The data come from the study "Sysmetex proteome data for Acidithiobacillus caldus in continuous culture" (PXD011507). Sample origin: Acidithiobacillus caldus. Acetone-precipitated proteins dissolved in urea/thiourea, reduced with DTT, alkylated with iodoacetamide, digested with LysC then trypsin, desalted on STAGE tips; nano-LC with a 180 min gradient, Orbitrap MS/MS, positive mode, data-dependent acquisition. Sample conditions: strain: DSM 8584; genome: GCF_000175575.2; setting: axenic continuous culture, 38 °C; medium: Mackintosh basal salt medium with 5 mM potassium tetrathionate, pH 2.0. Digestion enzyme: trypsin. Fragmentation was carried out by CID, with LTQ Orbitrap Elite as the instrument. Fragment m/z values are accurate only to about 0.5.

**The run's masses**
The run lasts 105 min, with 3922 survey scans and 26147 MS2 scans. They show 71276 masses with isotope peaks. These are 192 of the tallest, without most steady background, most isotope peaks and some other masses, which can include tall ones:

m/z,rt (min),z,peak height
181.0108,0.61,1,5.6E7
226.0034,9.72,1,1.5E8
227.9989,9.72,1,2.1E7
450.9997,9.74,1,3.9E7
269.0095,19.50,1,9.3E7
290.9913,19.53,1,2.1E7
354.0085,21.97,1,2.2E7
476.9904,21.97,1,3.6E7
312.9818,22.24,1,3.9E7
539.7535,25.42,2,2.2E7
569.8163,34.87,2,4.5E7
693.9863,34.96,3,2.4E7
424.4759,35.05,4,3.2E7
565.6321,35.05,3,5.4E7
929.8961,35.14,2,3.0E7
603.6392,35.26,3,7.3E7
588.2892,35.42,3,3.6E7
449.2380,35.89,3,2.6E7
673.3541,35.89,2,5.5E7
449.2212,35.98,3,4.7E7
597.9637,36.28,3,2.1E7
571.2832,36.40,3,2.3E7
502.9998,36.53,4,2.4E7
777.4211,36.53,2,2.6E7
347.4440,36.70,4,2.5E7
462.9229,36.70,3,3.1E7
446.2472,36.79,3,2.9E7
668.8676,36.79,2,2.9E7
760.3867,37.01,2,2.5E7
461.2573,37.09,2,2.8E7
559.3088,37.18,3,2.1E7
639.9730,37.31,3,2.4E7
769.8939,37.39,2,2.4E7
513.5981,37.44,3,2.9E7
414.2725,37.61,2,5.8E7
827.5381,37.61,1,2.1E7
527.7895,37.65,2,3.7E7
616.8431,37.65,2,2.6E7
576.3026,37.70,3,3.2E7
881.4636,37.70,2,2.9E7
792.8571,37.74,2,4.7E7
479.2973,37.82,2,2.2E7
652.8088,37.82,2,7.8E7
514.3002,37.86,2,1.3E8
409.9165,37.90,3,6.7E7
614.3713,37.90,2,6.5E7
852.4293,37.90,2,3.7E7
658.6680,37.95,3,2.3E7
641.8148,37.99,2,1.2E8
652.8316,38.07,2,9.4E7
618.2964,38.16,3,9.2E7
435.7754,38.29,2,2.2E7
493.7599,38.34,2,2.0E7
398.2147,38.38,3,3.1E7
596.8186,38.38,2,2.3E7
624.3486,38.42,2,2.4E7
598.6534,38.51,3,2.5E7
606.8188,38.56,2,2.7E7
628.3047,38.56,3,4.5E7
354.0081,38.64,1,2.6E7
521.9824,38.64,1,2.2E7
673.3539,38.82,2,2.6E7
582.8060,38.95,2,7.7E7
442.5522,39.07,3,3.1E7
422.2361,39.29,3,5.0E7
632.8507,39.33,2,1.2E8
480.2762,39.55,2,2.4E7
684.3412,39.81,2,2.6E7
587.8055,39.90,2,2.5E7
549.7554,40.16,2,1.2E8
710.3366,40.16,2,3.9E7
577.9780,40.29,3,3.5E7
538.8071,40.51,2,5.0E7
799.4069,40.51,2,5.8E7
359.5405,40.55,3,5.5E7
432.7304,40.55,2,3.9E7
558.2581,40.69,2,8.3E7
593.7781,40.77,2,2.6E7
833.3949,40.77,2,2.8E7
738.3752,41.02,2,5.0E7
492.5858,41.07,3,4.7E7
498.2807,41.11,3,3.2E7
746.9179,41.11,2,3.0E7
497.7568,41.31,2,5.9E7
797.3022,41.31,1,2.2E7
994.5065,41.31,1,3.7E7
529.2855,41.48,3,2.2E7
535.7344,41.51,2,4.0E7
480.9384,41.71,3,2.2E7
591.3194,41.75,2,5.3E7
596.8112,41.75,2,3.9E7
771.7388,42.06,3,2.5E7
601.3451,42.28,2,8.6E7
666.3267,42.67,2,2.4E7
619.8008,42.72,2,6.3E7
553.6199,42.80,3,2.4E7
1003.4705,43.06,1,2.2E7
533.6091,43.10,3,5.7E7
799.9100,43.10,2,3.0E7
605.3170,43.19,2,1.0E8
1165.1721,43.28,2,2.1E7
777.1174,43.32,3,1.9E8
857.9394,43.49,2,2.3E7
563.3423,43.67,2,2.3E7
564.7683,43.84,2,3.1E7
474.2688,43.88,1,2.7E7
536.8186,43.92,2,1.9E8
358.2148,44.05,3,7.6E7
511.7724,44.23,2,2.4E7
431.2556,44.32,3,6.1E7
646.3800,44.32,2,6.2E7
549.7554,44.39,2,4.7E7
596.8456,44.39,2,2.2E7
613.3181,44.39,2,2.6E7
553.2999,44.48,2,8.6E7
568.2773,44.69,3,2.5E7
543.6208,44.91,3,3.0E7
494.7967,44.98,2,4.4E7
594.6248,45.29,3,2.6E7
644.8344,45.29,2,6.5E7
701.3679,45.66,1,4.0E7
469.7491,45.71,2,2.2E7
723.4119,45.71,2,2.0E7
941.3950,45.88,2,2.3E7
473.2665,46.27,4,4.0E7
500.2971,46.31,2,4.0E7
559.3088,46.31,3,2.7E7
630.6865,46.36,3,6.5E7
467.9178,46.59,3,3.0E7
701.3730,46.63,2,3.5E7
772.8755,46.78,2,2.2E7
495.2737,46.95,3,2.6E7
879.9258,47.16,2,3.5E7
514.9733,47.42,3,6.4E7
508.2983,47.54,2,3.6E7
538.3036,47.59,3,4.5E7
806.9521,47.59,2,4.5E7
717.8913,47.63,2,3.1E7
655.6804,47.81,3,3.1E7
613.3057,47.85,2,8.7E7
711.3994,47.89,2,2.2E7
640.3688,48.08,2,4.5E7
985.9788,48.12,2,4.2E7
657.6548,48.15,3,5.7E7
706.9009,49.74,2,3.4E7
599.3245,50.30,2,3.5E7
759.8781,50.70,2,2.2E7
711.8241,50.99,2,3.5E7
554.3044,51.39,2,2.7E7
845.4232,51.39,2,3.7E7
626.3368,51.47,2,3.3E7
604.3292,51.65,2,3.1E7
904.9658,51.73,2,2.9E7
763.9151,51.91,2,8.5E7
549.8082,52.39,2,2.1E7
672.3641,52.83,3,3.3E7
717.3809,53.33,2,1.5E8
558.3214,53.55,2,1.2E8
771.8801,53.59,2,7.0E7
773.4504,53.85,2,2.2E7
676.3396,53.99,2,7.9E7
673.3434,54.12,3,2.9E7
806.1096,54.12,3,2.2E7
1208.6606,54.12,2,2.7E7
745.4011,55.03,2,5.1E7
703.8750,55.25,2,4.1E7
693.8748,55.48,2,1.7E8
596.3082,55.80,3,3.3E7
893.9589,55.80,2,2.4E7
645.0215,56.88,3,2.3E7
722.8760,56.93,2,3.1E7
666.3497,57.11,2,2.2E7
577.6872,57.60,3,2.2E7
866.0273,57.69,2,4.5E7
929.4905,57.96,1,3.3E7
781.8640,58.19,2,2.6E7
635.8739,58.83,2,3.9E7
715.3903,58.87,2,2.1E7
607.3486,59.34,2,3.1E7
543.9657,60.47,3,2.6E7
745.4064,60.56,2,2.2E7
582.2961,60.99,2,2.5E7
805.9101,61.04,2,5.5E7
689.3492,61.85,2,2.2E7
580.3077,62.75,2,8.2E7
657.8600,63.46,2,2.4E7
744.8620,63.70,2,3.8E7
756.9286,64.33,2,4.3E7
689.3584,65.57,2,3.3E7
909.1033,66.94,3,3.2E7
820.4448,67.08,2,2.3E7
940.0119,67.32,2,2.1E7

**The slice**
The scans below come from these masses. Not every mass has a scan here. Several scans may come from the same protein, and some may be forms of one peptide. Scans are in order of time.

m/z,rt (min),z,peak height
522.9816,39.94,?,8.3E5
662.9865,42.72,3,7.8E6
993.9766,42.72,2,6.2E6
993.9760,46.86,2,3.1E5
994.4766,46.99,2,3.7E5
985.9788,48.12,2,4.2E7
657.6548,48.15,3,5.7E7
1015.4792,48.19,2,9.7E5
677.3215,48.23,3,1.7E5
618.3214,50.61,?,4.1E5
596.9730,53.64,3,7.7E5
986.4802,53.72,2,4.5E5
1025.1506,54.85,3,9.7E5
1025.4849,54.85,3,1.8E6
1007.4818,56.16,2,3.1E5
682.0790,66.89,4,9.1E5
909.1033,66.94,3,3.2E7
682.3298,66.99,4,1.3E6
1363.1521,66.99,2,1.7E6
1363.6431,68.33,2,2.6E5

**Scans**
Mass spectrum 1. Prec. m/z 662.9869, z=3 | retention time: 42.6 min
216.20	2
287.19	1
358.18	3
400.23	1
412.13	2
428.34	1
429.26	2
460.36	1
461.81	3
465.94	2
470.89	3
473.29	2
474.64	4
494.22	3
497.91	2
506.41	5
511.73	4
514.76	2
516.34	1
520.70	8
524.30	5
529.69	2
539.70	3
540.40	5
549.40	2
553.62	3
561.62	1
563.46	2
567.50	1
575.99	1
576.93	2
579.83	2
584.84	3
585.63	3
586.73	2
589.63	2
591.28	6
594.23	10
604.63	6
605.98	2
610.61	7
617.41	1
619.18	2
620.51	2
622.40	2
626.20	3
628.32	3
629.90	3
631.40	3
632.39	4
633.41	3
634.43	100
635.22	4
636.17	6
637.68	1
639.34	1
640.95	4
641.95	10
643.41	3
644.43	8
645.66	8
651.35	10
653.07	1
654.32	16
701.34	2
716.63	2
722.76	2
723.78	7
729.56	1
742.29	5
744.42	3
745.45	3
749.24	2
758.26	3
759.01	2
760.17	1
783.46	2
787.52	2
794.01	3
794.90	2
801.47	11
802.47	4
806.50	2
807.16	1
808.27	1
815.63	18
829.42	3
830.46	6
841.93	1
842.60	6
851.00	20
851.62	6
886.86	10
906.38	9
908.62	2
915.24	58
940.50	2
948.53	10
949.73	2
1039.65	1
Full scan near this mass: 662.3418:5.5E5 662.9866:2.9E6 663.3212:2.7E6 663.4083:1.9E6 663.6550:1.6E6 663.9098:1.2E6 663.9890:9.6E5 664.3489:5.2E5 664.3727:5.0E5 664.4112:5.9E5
Peak assignments: 473.29 -> y3 +YYK; 643.41 -> y5 +GI; 744.42 -> y6 +T; 801.47 -> y7 +G; 948.53 -> y8 +M(ox); 524.30 -> y9^2 +V; 629.90 -> y11^2 +PN; 815.63 -> y14^2 +FHS; 851.00 -> y15^2 +A; 886.86 -> y16^2 +A; 915.24 -> y17^2 +G; 634.43 -> y18^3 +A; 358.18 -> b5; 940.50 -> b10; 594.23 -> b12^2 +VM(ox); 906.38 -> y17-H2O^2 or y17-NH3^2; 802.47 -> y7 isotope; 949.73 -> y8 isotope
Putative peptide: SAGAAFHSPNVM(ox)GTGIYYK [99%]
Source protein: Porin (BAE27_08655, A0A1E7YM41)

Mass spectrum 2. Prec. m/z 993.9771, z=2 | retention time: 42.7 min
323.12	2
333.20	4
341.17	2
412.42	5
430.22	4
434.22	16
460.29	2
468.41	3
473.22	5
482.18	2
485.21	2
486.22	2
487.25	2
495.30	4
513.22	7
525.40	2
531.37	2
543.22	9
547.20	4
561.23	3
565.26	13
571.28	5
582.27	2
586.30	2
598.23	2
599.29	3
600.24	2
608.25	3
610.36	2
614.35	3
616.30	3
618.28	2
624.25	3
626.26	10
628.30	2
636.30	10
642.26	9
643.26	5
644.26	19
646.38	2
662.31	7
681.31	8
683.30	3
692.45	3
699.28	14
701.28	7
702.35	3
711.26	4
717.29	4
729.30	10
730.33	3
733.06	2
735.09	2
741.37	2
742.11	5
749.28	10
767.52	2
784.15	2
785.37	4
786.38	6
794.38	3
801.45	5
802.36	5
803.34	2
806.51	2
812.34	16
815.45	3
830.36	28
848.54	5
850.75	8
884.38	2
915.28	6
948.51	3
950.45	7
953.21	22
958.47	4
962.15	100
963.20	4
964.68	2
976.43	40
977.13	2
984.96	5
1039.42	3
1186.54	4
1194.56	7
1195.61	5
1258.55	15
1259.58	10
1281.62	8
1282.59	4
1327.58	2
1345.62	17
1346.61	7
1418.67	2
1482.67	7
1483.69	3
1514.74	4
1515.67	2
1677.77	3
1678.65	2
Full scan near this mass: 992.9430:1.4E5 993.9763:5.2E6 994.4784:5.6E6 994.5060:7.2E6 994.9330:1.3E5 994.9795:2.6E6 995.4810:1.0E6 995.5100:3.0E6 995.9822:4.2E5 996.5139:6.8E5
The same neutral mass as scan 1, at another charge and at about the same time. Shared peaks include that scan's y3, y7, y8, y14^2 and y15^2.
Peak assignments: 473.22 -> y3 +YYK; 586.30 -> y4 +I; 801.45 -> y7 +GTG; 948.51 -> y8 +M(ox); 1258.55 -> y11 +PNV; 1345.62 -> y12 +S; 1482.67 -> y13 +H; 815.45 -> y14^2 +F; 850.75 -> y15^2 +A; 950.45 -> y18^2 +AGA; 642.26 -> b7; 729.30 -> b8 +S; 1039.42 -> b11 +PNV; 1186.54 -> b12 +M(ox); 1514.74 -> b16; 1677.77 -> b17 +Y; 626.26 -> y5-NH3; 624.25 -> b7-H2O; 711.26 -> b8-H2O; 830.36 -> b17-H2O^2; 614.35 -> a7; 701.28 -> a8; 984.96 -> p-H2O^2; 730.33 -> b8 isotope; 1259.58 -> y11 isotope; 1346.61 -> y12 isotope; 1483.69 -> y13 isotope; 1515.67 -> b16 isotope; 1678.65 -> b17 isotope
Putative peptide: SAGAAFHSPNVM(ox)GTGIYYK [99%]
Source protein: Porin (BAE27_08655, A0A1E7YM41)

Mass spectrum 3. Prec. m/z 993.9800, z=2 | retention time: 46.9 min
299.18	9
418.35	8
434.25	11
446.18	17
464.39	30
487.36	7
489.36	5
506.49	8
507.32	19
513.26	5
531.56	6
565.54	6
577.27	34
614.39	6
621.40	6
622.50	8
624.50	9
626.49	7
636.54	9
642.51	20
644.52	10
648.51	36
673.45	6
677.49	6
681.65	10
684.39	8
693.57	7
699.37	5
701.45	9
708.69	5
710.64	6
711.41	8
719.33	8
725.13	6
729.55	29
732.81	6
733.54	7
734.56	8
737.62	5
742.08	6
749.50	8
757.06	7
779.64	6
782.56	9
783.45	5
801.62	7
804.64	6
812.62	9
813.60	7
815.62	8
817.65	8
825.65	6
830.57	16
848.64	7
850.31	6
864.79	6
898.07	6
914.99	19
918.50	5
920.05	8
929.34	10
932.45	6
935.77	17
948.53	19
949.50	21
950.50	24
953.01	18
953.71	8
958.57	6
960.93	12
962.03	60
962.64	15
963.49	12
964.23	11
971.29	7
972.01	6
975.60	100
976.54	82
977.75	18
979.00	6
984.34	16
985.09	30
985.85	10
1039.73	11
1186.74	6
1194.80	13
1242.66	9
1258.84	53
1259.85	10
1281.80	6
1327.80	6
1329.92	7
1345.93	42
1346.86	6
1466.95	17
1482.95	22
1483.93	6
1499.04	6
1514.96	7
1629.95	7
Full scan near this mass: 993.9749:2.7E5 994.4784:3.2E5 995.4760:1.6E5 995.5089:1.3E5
Same precursor as scan 2, but 4 min later. Shared peaks include scan 2's b12, b16, y7, y8, y11, y12, y13 and y14^2.
Peak assignments: 801.62 -> y7; 948.53 -> y8 +M(ox); 1258.84 -> y11 +PNV; 1345.93 -> y12 +S; 1482.95 -> y13 +H; 742.08 -> y13^2; 1629.95 -> y14 +F; 815.62 -> y14^2; 642.51 -> b7; 729.55 -> b8 +S; 1039.73 -> b11 +PNV; 1186.74 -> b12 +M(ox); 622.50 -> b13^2 +G; 1514.96 -> b16 +TGI; 626.49 -> y5-NH3; 487.36 -> b6-H2O; 624.50 -> b7-H2O; 701.45 -> a8 or b15^2; 985.09 -> p-H2O^2; 1259.85 -> y11 isotope; 1346.86 -> y12 isotope; 1483.93 -> y13 isotope
Putative peptide: SAGAAFHSPNVM(ox)GTGIYYK [99%]
Source protein: Porin (BAE27_08655, A0A1E7YM41)

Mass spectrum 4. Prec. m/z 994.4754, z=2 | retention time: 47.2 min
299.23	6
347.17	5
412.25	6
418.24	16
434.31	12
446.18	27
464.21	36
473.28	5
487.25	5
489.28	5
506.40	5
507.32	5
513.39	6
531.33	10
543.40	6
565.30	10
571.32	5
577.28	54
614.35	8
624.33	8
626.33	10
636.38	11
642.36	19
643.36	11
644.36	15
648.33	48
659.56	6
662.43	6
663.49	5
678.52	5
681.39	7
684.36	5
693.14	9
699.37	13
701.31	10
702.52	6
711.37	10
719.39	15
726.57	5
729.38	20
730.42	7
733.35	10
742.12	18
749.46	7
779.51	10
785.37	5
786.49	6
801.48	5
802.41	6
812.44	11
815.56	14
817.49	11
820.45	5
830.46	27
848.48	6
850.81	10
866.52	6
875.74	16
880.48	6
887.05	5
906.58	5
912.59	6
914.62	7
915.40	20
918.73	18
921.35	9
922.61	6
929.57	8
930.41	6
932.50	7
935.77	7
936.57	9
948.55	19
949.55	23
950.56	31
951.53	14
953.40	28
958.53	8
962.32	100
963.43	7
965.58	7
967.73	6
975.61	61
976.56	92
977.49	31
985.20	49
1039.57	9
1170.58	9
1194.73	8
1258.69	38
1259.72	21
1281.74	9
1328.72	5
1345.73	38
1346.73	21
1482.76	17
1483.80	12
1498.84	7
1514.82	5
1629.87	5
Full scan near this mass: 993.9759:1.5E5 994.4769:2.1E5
Peak assignments: 473.28 -> y3 +YYK; 643.36 -> y5 +GI; 801.48 -> y7 +GT; 948.55 -> y8 +M(ox); 1258.69 -> y11 +PNV; 1345.73 -> y12 +S; 1482.76 -> y13 +H; 742.12 -> y13^2; 1629.87 -> y14 +F; 815.56 -> y14^2; 950.56 -> y18^2; 642.36 -> b7; 729.38 -> b8 +S; 1039.57 -> b11 +PNV; 1514.82 -> b16; 626.33 -> y5-NH3; 1328.72 -> y12-NH3; 487.25 -> b6-H2O; 624.33 -> b7-H2O; 711.37 -> b8-H2O; 922.61 -> b10-H2O; 614.35 -> a7; 701.31 -> a8 or b15^2; 985.20 -> p-H2O^2; 730.42 -> b8 isotope; 1259.72 -> y11 isotope; 1346.73 -> y12 isotope; 1483.80 -> y13 isotope
Putative peptide: SAGAAFHSPNVM(ox)GTGIYYK selected as M+1 [90%]
Source protein: Porin (BAE27_08655, A0A1E7YM41)

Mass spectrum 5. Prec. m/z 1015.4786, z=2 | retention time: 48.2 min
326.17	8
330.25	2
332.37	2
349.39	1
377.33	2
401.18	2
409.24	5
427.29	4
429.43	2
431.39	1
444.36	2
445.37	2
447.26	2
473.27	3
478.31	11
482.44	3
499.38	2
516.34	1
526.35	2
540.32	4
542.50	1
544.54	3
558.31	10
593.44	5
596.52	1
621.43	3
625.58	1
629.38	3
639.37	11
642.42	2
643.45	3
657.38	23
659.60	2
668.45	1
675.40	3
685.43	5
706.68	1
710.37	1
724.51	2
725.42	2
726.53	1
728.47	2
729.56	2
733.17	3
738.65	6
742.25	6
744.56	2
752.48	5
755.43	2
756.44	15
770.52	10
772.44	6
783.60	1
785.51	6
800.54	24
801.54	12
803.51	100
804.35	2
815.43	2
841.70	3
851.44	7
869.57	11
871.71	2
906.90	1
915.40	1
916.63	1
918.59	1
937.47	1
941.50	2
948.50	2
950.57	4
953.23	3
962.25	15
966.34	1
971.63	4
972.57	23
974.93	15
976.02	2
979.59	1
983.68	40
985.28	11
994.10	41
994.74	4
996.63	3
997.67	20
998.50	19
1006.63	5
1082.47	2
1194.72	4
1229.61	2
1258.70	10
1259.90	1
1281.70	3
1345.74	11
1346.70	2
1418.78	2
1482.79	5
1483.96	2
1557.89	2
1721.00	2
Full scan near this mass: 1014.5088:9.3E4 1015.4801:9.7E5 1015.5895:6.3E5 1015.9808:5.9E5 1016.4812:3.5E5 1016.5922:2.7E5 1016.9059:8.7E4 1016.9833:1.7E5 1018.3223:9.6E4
Compared with scan 3, this peptide measures about 43.00 Da heavier. Shared peaks include scan 3's y7, y8, y11, y12, y13 and y14^2. Moved by the same mass: scan 3's b7 to 685.43, b8 to 772.44, b11 to 1082.47, b12 to 1229.61, b16 to 1557.89.
Peak assignments: 473.27 -> y3 +YYK; 643.45 -> y5 +GI; 801.54 -> y7 +GT; 948.50 -> y8 +M(ox); 1258.70 -> y11 +PNV; 1345.74 -> y12 +S; 1482.79 -> y13 +H; 815.43 -> y14^2 +F; 950.57 -> y18^2; 330.25 -> b4; 685.43 -> b7 +AFH; 772.44 -> b8 +S; 869.57 -> b9 +P; 983.68 -> b10 +N; 1082.47 -> b11 +V; 1229.61 -> b12 +M(ox); 1557.89 -> b16; 851.44 -> b9-H2O; 770.52 -> b16-H2O^2; 657.38 -> a7; 1006.63 -> p-H2O^2; 1346.70 -> y12 isotope; 1483.96 -> y13 isotope
Putative peptide: (carb)-SAGAAFHSPNVM(ox)GTGIYYK [85%]
Source protein: Porin (BAE27_08655, A0A1E7YM41)

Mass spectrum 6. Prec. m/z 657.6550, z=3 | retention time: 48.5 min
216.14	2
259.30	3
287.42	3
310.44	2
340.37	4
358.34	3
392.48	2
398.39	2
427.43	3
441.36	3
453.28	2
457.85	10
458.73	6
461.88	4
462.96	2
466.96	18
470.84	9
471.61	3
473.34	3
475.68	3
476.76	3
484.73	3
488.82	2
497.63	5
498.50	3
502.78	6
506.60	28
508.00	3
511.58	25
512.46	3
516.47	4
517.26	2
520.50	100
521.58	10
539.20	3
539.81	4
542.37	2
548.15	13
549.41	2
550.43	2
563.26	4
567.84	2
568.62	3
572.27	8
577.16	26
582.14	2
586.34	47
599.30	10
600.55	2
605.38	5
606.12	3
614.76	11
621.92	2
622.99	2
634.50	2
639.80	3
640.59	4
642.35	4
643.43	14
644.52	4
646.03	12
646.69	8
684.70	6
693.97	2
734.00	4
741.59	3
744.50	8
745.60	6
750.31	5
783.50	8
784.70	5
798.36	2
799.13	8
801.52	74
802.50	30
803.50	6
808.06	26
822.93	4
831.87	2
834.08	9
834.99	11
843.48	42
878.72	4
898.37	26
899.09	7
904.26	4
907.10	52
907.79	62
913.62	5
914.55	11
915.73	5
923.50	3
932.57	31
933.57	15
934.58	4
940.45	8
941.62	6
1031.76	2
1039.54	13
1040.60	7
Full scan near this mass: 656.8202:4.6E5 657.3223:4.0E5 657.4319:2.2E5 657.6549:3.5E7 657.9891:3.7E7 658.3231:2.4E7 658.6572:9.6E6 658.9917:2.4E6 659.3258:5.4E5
Against scan 1, this peptide measures about 16.00 Da lighter. Shared peaks include scan 1's b5, b10, y3, y5, y6 and y7. Moved by the same mass, divided by the ion's charge: scan 1's y8 to 932.57, y9^2 to 516.47, y11^2 to 621.92, y17^2 to 907.10.
Peak assignments: 473.34 -> y3 +YYK; 643.43 -> y5 +GI; 744.50 -> y6 +T; 801.52 -> y7 +G; 932.57 -> y8 +M; 466.96 -> y8^2; 516.47 -> y9^2 +V; 621.92 -> y11^2 +PN; 734.00 -> y13^2 +HS; 907.10 -> y17^2; 216.14 -> b3 +SAG; 358.34 -> b5 +AA; 642.35 -> b7 +FH; 940.45 -> b10 +SPN; 470.84 -> b10^2; 1039.54 -> b11 +V; 520.50 -> b11^2; 614.76 -> b13^2 +MG; 783.50 -> y7-H2O; 914.55 -> y8-H2O; 834.08 -> y15-H2O^2; 644.52 -> y5 isotope; 802.50 -> y7 isotope; 915.73 -> y8-H2O isotope; 933.57 -> y8 isotope; 941.62 -> b10 isotope; 1040.60 -> b11 isotope
Putative peptide: SAGAAFHSPNVMGTGIYYK [99%]
Source protein: Porin (BAE27_08655, A0A1E7YM41)

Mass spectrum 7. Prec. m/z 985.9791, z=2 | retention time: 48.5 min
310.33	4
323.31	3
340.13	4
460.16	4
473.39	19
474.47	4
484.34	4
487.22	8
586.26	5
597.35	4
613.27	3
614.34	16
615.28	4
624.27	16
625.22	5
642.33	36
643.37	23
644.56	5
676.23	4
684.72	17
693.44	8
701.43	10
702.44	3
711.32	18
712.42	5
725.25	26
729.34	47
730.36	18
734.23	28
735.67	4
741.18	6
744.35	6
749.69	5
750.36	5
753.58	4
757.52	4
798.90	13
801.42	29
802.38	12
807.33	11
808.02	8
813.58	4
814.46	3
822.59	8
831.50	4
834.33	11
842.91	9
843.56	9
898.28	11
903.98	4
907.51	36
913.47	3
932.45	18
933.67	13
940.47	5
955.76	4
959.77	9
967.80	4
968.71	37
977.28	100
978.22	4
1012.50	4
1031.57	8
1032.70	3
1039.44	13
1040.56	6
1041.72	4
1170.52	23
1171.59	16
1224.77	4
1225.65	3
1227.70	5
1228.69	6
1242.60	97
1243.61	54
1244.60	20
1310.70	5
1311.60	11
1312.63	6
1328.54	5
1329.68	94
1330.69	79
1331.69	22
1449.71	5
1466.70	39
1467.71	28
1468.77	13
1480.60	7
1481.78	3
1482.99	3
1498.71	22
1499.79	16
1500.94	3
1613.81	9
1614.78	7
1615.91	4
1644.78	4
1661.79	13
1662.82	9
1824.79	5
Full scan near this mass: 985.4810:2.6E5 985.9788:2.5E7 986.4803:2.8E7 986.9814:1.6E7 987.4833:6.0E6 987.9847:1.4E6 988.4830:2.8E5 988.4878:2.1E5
The same neutral mass as scan 6, in a different charge state and at about the same time. Shared peaks include scan 6's b7, b10, b11, y3, y5, y6, y7 and y8.
Peak assignments: 473.39 -> y3 +YYK; 586.26 -> y4 +I; 643.37 -> y5 +G; 744.35 -> y6 +T; 801.42 -> y7 +G; 932.45 -> y8 +M; 1031.57 -> y9 +V; 1242.60 -> y11 +PN; 1329.68 -> y12 +S; 1466.70 -> y13 +H; 1613.81 -> y14 +F; 807.33 -> y14^2; 842.91 -> y15^2 +A; 642.33 -> b7; 729.34 -> b8 +S; 940.47 -> b10 +PN; 1039.44 -> b11 +V; 1170.52 -> b12 +M; 1227.70 -> b13 +G; 1328.54 -> b14 +T; 693.44 -> b15^2 +G; 1498.71 -> b16 +I; 1661.79 -> b17 +Y; 1824.79 -> b18 +Y; 1449.71 -> y13-NH3; 340.13 -> b5-H2O; 487.22 -> b6-H2O; 624.27 -> b7-H2O; 711.32 -> b8-H2O; 1310.70 -> b14-H2O; 1644.78 -> b17-NH3; 614.34 -> a7; 701.43 -> a8; 1311.60 -> b14-NH3 or y12-H2O; 977.28 -> p-H2O^2; 474.47 -> y3 isotope; 625.22 -> b7-H2O isotope; 644.56 -> y5 isotope; 712.42 -> b8-H2O isotope; 730.36 -> b8 isotope; 802.38 -> y7 isotope; 1032.70 -> y9 isotope; 1040.56 -> b11 isotope; 1171.59 -> b12 isotope; 1243.61 -> y11 isotope; 1330.69 -> y12 isotope; 1467.71 -> y13 isotope; 1499.79 -> b16 isotope; 1614.78 -> y14 isotope; 1662.82 -> b17 isotope
Putative peptide: SAGAAFHSPNVMGTGIYYK [99%]
Source protein: Porin (BAE27_08655, A0A1E7YM41)

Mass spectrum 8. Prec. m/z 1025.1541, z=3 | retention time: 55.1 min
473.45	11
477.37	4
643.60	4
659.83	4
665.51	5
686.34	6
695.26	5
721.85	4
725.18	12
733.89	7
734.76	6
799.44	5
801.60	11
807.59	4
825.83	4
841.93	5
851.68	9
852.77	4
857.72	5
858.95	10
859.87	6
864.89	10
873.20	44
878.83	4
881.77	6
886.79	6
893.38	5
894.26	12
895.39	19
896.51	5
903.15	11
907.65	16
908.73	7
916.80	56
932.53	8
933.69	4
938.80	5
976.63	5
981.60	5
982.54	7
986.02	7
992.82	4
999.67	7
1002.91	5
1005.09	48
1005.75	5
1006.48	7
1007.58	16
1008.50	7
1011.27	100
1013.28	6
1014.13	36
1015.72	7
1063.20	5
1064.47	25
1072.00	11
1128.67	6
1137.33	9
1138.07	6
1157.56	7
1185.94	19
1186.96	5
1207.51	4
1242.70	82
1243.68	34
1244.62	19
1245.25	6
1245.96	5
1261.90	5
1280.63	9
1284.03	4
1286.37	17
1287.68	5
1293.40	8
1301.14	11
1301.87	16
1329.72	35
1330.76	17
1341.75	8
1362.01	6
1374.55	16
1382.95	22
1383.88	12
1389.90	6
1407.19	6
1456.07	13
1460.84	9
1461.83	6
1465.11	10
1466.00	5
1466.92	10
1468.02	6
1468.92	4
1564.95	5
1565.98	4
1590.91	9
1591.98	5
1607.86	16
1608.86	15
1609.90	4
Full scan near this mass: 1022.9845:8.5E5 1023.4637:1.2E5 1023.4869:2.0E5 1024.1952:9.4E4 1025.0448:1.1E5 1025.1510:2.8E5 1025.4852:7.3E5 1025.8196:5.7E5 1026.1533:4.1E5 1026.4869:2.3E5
Relative to scan 7, this peptide measures about 1102.50 Da heavier. Recurring here: that scan's y3, y7, y8, y11, y12, y13 and y14^2.
Peak assignments: 473.45 -> y3 +YYK; 801.60 -> y7; 932.53 -> y8 +M; 1242.70 -> y11 +PNV; 1329.72 -> y12 +S; 1466.92 -> y13 +H; 807.59 -> y14^2 +F; 986.02 -> y19^2; 1064.47 -> y20^2 +R; 1185.94 -> y23^2 +GAD; 1460.84 -> b15; 1607.86 -> b16 +F; 873.20 -> b17^2 +H; 916.80 -> b18^2 +S; 1137.33 -> b22^2; 1301.14 -> b26^2; 1382.95 -> b27^2 +Y; 933.69 -> y8 isotope; 1243.68 -> y11 isotope; 1330.76 -> y12 isotope; 1461.83 -> b15 isotope; 1468.02 -> y13 isotope; 1608.86 -> b16 isotope
Putative peptide: (carb)-SMNQSLGADRSAGAAFHSPNVMGTGIYYK [60%]
Source protein: Porin (BAE27_08655, A0A1E7YM41), if the peptide is right

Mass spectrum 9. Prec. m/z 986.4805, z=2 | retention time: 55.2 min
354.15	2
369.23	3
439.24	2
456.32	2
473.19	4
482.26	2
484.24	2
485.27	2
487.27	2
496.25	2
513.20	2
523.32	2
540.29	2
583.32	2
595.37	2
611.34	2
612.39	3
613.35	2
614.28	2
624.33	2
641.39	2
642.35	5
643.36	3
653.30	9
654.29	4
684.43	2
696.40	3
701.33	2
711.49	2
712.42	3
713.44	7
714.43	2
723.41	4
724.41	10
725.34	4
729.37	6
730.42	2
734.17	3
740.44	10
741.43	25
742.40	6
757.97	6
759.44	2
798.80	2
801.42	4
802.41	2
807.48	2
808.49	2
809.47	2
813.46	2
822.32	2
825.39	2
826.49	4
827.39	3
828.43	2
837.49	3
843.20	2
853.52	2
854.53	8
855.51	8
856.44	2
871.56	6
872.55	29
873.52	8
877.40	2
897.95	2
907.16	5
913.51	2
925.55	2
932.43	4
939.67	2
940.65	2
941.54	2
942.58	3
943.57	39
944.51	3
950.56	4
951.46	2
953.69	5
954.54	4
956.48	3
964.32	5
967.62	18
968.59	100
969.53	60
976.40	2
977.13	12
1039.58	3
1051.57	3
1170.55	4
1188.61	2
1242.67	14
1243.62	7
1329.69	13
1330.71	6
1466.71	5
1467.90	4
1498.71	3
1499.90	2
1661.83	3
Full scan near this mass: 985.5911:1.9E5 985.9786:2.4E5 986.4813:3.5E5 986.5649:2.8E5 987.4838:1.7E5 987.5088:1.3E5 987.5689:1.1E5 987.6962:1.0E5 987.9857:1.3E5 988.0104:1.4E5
Peak assignments: 473.19 -> y3 +YYK; 801.42 -> y7; 932.43 -> y8 +M; 1242.67 -> y11 +PNV; 1329.69 -> y12 +S; 1466.71 -> y13 +H; 807.48 -> y14^2 +F; 907.16 -> y17^2 +GAA; 942.58 -> y18^2 +A; 642.35 -> b7; 729.37 -> b8 +S; 826.49 -> b9 +P; 1039.58 -> b11 +NV; 1170.55 -> b12 +M; 1498.71 -> b16; 1661.83 -> b17 +Y; 456.32 -> y3-NH3; 624.33 -> b7-H2O; 977.13 -> p-H2O^2; 730.42 -> b8 isotope; 802.41 -> y7 isotope; 1243.62 -> y11 isotope; 1330.71 -> y12 isotope; 1467.90 -> y13 isotope; 1499.90 -> b16 isotope
Putative peptide: SAGAAFHSPNVMGTGIYYK selected as M+1 [90%]
Source protein: Porin (BAE27_08655, A0A1E7YM41)

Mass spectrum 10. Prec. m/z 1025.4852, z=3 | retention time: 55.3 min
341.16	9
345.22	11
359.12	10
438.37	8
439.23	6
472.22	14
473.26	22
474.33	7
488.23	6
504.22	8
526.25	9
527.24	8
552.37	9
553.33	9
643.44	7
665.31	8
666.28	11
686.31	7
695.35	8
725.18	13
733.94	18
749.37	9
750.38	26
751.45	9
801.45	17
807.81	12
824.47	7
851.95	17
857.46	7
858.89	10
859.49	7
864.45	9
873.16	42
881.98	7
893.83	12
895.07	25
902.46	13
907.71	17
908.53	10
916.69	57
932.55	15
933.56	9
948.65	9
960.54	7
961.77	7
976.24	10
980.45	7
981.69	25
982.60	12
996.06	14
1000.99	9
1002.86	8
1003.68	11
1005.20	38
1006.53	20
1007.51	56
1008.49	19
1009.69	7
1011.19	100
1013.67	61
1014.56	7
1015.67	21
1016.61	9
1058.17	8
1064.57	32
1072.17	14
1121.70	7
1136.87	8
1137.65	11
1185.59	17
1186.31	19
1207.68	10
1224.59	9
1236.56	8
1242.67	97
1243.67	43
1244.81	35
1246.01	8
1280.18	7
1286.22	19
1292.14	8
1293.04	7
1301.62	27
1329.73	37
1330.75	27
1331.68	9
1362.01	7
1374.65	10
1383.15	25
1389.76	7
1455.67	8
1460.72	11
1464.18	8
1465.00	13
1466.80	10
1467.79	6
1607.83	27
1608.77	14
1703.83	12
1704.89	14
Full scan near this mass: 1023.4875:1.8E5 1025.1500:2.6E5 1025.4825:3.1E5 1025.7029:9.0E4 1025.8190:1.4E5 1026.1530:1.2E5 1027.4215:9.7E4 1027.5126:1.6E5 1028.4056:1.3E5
Peak assignments: 473.26 -> y3 +YYK; 643.44 -> y5 +GI; 801.45 -> y7 +GT; 932.55 -> y8 +M; 807.81 -> y14^2; 1064.57 -> y20^2; 1186.31 -> y23^2 +GAD; 1242.67 -> y24^2 +L; 1286.22 -> y25^2 +S; 504.22 -> b4; 552.37 -> b10^2; 1389.76 -> b14; 695.35 -> b14^2; 1460.72 -> b15 +A; 1607.83 -> b16 +F; 873.16 -> b17^2 +H; 916.69 -> b18^2 +S; 1072.17 -> b21^2 +PDV; 1137.65 -> b22^2 +M; 1383.15 -> b27^2; 1465.00 -> b28^2 +Y; 359.12 -> b3-NH3; 1207.68 -> b24-H2O^2; 1455.67 -> b28-H2O^2; 907.71 -> y17^2 or b18-H2O^2; 1013.67 -> b20-H2O^2 or y9-H2O; 1301.62 -> b26^2 or b13-NH3; 474.33 -> y3 isotope; 933.56 -> y8 isotope; 1608.77 -> b16 isotope
Putative peptide: (carb)-SMNQSLGADRSAGAAFHSPDVMGTGIYYK [60%]
Source protein: Porin (BAE27_08655, A0A1E7YM41) (or a close relative), if the peptide is right

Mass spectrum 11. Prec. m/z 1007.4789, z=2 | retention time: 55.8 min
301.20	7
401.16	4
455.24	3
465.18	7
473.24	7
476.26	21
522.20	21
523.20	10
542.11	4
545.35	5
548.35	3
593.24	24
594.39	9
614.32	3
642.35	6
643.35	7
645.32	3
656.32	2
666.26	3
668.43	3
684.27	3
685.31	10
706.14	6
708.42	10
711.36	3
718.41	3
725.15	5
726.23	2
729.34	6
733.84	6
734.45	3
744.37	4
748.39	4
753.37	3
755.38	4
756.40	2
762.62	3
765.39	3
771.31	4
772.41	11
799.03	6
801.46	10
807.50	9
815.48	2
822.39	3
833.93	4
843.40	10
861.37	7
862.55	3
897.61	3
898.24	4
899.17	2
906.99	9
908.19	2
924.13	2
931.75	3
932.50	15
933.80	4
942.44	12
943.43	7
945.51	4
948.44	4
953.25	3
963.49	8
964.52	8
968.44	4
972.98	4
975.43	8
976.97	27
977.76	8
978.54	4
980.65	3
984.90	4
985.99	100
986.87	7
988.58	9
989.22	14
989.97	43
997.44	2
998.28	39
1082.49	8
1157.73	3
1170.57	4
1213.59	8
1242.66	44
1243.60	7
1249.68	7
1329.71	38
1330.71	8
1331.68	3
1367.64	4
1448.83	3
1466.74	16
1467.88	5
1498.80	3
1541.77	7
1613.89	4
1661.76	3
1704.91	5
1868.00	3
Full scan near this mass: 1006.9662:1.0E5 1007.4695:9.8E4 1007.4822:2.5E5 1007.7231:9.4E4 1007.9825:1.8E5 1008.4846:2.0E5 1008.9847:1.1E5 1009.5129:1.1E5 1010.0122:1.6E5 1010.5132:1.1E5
Relative to scan 5, the neutral mass is about 16.00 Da lighter. Recurring here: scan 5's b7, b8, b11, y3, y5 and y7. Moved by the same mass: scan 5's b12 to 1213.59, b16 to 1541.77, y8 to 932.50, y11 to 1242.66, y12 to 1329.71.
Peak assignments: 473.24 -> y3 +YYK; 643.35 -> y5 +GI; 801.46 -> y7 +GT; 932.50 -> y8 +M; 1242.66 -> y11 +PNV; 1329.71 -> y12 +S; 1466.74 -> y13 +H; 1613.89 -> y14 +F; 807.50 -> y14^2; 843.40 -> y15^2 +A; 906.99 -> y17^2 +GA; 942.44 -> y18^2 +A; 401.16 -> b5; 548.35 -> b6 +F; 685.31 -> b7 +H; 772.41 -> b8 +S; 1082.49 -> b11 +PNV; 1213.59 -> b12 +M; 1541.77 -> b16; 1704.91 -> b17 +Y; 1868.00 -> b18 +Y; 455.24 -> y3-H2O; 1448.83 -> y13-H2O; 998.28 -> p-H2O^2; 1243.60 -> y11 isotope; 1330.71 -> y12 isotope; 1467.88 -> y13 isotope
Putative peptide: (carb)-SAGAAFHSPNVMGTGIYYK [85%]
Source protein: Porin (BAE27_08655, A0A1E7YM41)

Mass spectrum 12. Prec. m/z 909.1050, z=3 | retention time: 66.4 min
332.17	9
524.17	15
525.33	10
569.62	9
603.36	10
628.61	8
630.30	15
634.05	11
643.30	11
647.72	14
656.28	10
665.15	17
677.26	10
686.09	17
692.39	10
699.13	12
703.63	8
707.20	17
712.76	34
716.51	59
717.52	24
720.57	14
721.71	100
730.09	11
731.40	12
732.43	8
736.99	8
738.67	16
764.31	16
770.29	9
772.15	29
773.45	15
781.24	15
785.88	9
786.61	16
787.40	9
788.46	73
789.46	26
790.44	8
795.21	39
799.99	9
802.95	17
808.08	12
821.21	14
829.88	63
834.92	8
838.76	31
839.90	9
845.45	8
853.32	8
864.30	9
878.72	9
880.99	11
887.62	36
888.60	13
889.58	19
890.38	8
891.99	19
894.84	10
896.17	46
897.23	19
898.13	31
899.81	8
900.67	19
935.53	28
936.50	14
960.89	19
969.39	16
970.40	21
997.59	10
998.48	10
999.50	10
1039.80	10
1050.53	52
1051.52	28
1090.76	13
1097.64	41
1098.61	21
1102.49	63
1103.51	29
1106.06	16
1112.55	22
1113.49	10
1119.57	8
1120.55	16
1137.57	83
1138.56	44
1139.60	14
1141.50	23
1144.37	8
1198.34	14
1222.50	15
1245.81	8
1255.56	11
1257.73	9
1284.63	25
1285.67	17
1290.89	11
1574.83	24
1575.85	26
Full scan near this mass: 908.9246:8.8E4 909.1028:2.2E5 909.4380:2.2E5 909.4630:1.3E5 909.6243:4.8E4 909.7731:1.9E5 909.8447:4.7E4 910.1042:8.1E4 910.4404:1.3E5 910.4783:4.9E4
Peak assignments: 332.17 -> y3 +NAK; 630.30 -> y6 +NAL; 731.40 -> y7 +T; 788.46 -> y8 +G; 935.53 -> y9 +F; 1050.53 -> y10 +D; 1137.57 -> y11 +S; 1284.63 -> y12 +F; 1090.76 -> y21^2; 997.59 -> b9; 1112.55 -> b10 +D; 686.09 -> b13^2 +GSN; 721.71 -> b14^2 +A; 795.21 -> b15^2 +F; 838.76 -> b16^2 +S; 896.17 -> b17^2 +D; 969.39 -> b18^2 +F; 1119.57 -> y11-H2O; 1120.55 -> y11-NH3; 785.88 -> b15-H2O^2; 643.30 -> b6-NH3 or y12^2; 829.88 -> b16-H2O^2 or b16-NH3^2; 1141.50 -> b22^2 or a11; 789.46 -> y8 isotope; 936.50 -> y9 isotope; 1051.52 -> y10 isotope; 1113.49 -> b10 isotope; 1138.56 -> y11 isotope; 1285.67 -> y12 isotope
Putative peptide: IGIFDNHSLDGSNAFSDFGTNALNAK [99%]
Source protein: Porin (BAE27_08655, A0A1E7YM41)

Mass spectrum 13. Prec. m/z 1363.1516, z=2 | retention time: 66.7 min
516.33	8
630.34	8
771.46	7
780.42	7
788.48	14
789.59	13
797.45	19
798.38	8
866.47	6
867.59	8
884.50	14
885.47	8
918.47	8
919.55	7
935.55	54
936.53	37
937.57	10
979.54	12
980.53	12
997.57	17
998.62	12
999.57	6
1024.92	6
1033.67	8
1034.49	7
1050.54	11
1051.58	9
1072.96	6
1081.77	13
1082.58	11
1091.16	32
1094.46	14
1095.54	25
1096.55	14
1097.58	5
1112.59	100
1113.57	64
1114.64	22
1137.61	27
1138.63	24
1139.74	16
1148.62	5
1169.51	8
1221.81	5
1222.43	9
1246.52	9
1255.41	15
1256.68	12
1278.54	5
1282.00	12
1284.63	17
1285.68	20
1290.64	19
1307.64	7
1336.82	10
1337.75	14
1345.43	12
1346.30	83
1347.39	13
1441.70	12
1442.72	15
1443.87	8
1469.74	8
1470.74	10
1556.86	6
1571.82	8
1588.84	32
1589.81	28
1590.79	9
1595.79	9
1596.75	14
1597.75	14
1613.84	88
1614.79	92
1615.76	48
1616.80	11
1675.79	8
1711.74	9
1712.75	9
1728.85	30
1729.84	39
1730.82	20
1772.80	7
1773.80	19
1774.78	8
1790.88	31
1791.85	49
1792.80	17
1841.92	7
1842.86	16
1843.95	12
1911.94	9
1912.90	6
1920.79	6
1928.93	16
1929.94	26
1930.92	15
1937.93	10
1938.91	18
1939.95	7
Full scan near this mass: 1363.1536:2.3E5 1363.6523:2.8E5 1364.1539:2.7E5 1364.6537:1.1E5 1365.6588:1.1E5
Same neutral mass as scan 12, in a different charge state and at about the same time. Shared peaks include scan 12's b9, b10, y6, y8, y9, y10, y11 and y12.
Peak assignments: 516.33 -> y5; 630.34 -> y6 +N; 788.48 -> y8 +GT; 935.55 -> y9 +F; 1050.54 -> y10 +D; 1137.61 -> y11 +S; 1284.63 -> y12 +F; 1469.74 -> y14 +NA; 1556.86 -> y15 +S; 1613.84 -> y16 +G; 1728.85 -> y17 +D; 1841.92 -> y18 +L; 1928.93 -> y19 +S; 1221.81 -> y23^2; 797.45 -> b7; 884.50 -> b8 +S; 997.57 -> b9 +L; 1112.59 -> b10 +D; 1169.51 -> b11 +G; 1256.68 -> b12 +S; 1441.70 -> b14 +NA; 1588.84 -> b15 +F; 1675.79 -> b16 +S; 1790.88 -> b17 +D; 1937.93 -> b18 +F; 771.46 -> y8-NH3; 1337.75 -> y13-H2O; 1595.79 -> y16-H2O; 1596.75 -> y16-NH3; 1911.94 -> y19-NH3; 780.42 -> b7-NH3; 866.47 -> b8-H2O; 979.54 -> b9-H2O; 1095.54 -> b10-NH3; 1571.82 -> b15-NH3; 1772.80 -> b17-H2O; 1773.80 -> b17-NH3; 1920.79 -> b18-NH3; 798.38 -> b7 isotope; 885.47 -> b8 isotope; 936.53 -> y9 isotope; 998.62 -> b9 isotope; 1051.58 -> y10 isotope; 1096.55 -> b10-NH3 isotope; 1113.57 -> b10 isotope; 1138.63 -> y11 isotope; 1589.81 -> b15 isotope; 1597.75 -> y16-NH3 isotope; 1614.79 -> y16 isotope; 1729.84 -> y17 isotope; 1774.78 -> b17-NH3 isotope; 1912.90 -> y19-NH3 isotope
Putative peptide: IGIFDNHSLDGSNAFSDFGTNALNAK [99%]
Source protein: Porin (BAE27_08655, A0A1E7YM41)

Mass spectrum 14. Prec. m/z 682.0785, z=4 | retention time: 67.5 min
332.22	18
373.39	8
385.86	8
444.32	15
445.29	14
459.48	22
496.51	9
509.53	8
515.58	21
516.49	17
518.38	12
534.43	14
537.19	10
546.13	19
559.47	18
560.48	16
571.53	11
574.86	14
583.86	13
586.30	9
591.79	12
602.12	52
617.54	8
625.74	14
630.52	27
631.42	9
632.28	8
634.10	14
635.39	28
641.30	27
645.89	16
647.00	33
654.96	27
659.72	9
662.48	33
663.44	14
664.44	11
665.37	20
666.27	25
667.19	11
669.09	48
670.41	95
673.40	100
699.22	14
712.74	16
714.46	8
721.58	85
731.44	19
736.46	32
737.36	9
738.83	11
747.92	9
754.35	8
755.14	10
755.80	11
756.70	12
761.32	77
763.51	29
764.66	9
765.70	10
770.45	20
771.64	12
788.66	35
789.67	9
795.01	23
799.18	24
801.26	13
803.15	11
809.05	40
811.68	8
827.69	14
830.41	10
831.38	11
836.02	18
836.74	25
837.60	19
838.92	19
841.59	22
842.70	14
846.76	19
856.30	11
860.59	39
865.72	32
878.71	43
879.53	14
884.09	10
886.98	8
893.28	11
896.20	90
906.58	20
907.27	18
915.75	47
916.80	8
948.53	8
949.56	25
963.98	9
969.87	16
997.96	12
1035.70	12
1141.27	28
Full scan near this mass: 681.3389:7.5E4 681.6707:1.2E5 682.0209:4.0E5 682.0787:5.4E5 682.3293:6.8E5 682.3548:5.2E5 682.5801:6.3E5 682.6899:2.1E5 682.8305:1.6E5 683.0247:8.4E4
Same neutral mass as scan 12, at another charge. Recurring here: scan 12's b14^2, b15^2, b17^2, y3, y6, y7 and y8.
Peak assignments: 332.22 -> y3 +NAK; 630.52 -> y6 +NAL; 731.44 -> y7 +T; 788.66 -> y8 +G; 721.58 -> b14^2; 795.01 -> b15^2 +F; 896.20 -> b17^2 +SD; 997.96 -> b19^2 +FG; 1141.27 -> b22^2 +TNA; 714.46 -> y7-NH3; 886.98 -> b17-H2O^2; 631.42 -> y6 isotope; 789.67 -> y8 isotope
Putative peptide: IGIFDNHSLDGSNAFSDFGTNALNAK [99%]
Source protein: Porin (BAE27_08655, A0A1E7YM41)

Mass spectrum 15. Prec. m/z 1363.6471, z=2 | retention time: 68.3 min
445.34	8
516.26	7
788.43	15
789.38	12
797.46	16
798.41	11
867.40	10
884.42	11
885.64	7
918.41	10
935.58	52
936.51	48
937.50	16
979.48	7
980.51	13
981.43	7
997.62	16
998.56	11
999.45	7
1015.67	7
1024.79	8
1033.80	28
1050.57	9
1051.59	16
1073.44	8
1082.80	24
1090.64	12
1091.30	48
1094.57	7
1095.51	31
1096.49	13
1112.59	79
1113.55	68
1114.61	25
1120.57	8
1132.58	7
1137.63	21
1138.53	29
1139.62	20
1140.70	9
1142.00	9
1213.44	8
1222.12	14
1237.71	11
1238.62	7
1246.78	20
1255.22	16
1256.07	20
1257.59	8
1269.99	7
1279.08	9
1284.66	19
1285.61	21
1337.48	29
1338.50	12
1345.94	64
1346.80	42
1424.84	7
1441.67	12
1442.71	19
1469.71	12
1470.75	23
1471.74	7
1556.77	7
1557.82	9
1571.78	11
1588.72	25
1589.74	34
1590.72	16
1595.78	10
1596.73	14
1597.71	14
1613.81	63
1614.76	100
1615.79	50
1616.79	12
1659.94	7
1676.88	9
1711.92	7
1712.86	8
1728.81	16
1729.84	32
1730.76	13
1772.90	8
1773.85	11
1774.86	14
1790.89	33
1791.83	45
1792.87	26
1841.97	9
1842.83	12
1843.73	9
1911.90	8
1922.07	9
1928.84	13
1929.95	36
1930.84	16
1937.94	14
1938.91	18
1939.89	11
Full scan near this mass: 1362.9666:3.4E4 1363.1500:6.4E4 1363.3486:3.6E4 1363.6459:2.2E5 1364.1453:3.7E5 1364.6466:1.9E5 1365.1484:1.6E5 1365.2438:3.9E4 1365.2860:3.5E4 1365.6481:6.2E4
Peak assignments: 445.34 -> y4; 516.26 -> y5 +A; 788.43 -> y8 +GTN; 935.58 -> y9 +F; 1050.57 -> y10 +D; 1137.63 -> y11 +S; 1284.66 -> y12 +F; 1470.75 -> y14 +N(deam)A; 1557.82 -> y15 +S; 1614.76 -> y16 +G; 1729.84 -> y17 +D; 1842.83 -> y18 +L; 1929.95 -> y19 +S; 1091.30 -> y21^2 +NH; 1222.12 -> y23^2 +FD; 797.46 -> b7; 884.42 -> b8 +S; 997.62 -> b9 +L; 1112.59 -> b10 +D; 1442.71 -> b14; 1589.74 -> b15 +F; 1676.88 -> b16 +S; 1791.83 -> b17 +D; 1938.91 -> b18 +F; 1255.22 -> b24^2; 1120.57 -> y11-NH3; 1596.73 -> y16-H2O; 1711.92 -> y17-H2O; 1911.90 -> y19-H2O; 867.40 -> b8-NH3; 979.48 -> b9-H2O; 980.51 -> b9-NH3; 1094.57 -> b10-H2O; 1095.51 -> b10-NH3; 1424.84 -> b14-H2O; 1571.78 -> b15-H2O; 1773.85 -> b17-H2O; 1774.86 -> b17-NH3; 1132.58 -> b22-H2O^2; 798.41 -> b7 isotope; 981.43 -> b9-NH3 isotope; 998.56 -> b9 isotope; 1096.49 -> b10-NH3 isotope; 1113.55 -> b10 isotope; 1471.74 -> y14 isotope; 1590.72 -> b15 isotope; 1597.71 -> y16-H2O isotope; 1615.79 -> y16 isotope; 1730.76 -> y17 isotope; 1792.87 -> b17 isotope; 1843.73 -> y18 isotope; 1930.84 -> y19 isotope; 1939.89 -> b18 isotope
Putative peptide: IGIFDNHSLDGSN(deam)AFSDFGTNALNAK [45%]; or IGIFDNHSLDGSNAFSDFGTN(deam)ALNAK [20%]; or IGIFDN(deam)HSLDGSNAFSDFGTNALNAK [5%]
The site of the modification is ambiguous.
Source protein: Porin (BAE27_08655, A0A1E7YM41), if the peptide is right

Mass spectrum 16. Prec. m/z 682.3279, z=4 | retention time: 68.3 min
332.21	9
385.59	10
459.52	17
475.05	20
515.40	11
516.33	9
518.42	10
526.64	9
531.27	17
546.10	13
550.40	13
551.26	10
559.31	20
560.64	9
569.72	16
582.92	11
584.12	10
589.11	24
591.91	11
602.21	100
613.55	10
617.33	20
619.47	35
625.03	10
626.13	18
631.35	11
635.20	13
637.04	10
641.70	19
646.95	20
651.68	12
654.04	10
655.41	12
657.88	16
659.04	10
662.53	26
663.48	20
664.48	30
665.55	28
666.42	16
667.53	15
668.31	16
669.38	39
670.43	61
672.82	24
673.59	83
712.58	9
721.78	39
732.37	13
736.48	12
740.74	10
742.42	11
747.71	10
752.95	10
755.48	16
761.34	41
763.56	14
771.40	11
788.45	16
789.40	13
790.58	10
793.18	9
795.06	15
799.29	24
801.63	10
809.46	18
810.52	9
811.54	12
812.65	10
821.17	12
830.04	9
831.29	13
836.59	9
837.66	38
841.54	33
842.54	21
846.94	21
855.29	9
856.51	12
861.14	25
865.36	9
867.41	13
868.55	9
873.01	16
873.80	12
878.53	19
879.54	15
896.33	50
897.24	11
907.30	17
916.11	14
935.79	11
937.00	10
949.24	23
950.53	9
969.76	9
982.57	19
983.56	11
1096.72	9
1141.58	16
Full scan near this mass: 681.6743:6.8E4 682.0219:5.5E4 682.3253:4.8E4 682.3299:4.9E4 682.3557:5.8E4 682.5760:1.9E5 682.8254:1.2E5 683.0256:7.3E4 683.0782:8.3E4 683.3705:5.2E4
Relative to scan 12, this peptide measures about 0.99 Da heavier. Shared peaks include scan 12's b14^2, b15^2, b17^2 and y3.
Peak assignments: 332.21 -> y3 +NAK; 631.35 -> y6 +N(deam)AL; 732.37 -> y7 +T; 865.36 -> y17^2; 721.78 -> b14^2; 795.06 -> b15^2 +F; 896.33 -> b17^2 +SD; 1141.58 -> b22^2 or a11
Putative peptide: IGIFDNHSLDGSNAFSDFGTN(deam)ALNAK [50%]
Source protein: Porin (BAE27_08655, A0A1E7YM41), if the peptide is right

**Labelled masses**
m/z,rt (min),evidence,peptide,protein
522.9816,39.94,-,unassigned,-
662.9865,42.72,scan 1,SAGAAFHSPNVM(ox)GTGIYYK,Porin (A0A1E7YM41)
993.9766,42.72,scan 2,SAGAAFHSPNVM(ox)GTGIYYK,Porin (A0A1E7YM41)
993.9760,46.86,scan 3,SAGAAFHSPNVM(ox)GTGIYYK,Porin (A0A1E7YM41)
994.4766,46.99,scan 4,SAGAAFHSPNVM(ox)GTGIYYK selected as M+1,Porin (A0A1E7YM41)
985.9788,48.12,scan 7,SAGAAFHSPNVMGTGIYYK,Porin (A0A1E7YM41)
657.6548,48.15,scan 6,SAGAAFHSPNVMGTGIYYK,Porin (A0A1E7YM41)
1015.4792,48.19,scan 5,(carb)-SAGAAFHSPNVM(ox)GTGIYYK,Porin (A0A1E7YM41)
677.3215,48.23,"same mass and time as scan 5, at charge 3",(carb)-SAGAAFHSPNVM(ox)GTGIYYK,Porin (A0A1E7YM41)
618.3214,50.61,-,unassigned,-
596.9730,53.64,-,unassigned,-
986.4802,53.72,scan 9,SAGAAFHSPNVMGTGIYYK selected as M+1,Porin (A0A1E7YM41)
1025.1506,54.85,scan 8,(carb)-SMNQSLGADRSAGAAFHSPNVMGTGIYYK (uncertain),"Porin (A0A1E7YM41), if the peptide is right"
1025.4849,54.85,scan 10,(carb)-SMNQSLGADRSAGAAFHSPDVMGTGIYYK (uncertain),"Porin (A0A1E7YM41) (or a close relative), if the peptide is right"
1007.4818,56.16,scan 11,(carb)-SAGAAFHSPNVMGTGIYYK,Porin (A0A1E7YM41)
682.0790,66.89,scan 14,IGIFDNHSLDGSNAFSDFGTNALNAK,Porin (A0A1E7YM41)
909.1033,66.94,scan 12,IGIFDNHSLDGSNAFSDFGTNALNAK,Porin (A0A1E7YM41)
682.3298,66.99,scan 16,IGIFDNHSLDGSNAFSDFGTN(deam)ALNAK (uncertain),"Porin (A0A1E7YM41), if the peptide is right"
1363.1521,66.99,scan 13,IGIFDNHSLDGSNAFSDFGTNALNAK,Porin (A0A1E7YM41)
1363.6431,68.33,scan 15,IGIFDNHSLDGSN(deam)AFSDFGTNALNAK (only a guess),"Porin (A0A1E7YM41), if the peptide is right"

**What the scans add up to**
- Scans 1, 2, 3, 4, 5, 6, 7, 9, 11, 12, 13 and 14: 2 peptides of Porin (BAE27_08655, A0A1E7YM41). These scans cover residues 159-203 of its 411 residues. Scans 8, 10, 15 and 16 may belong here too.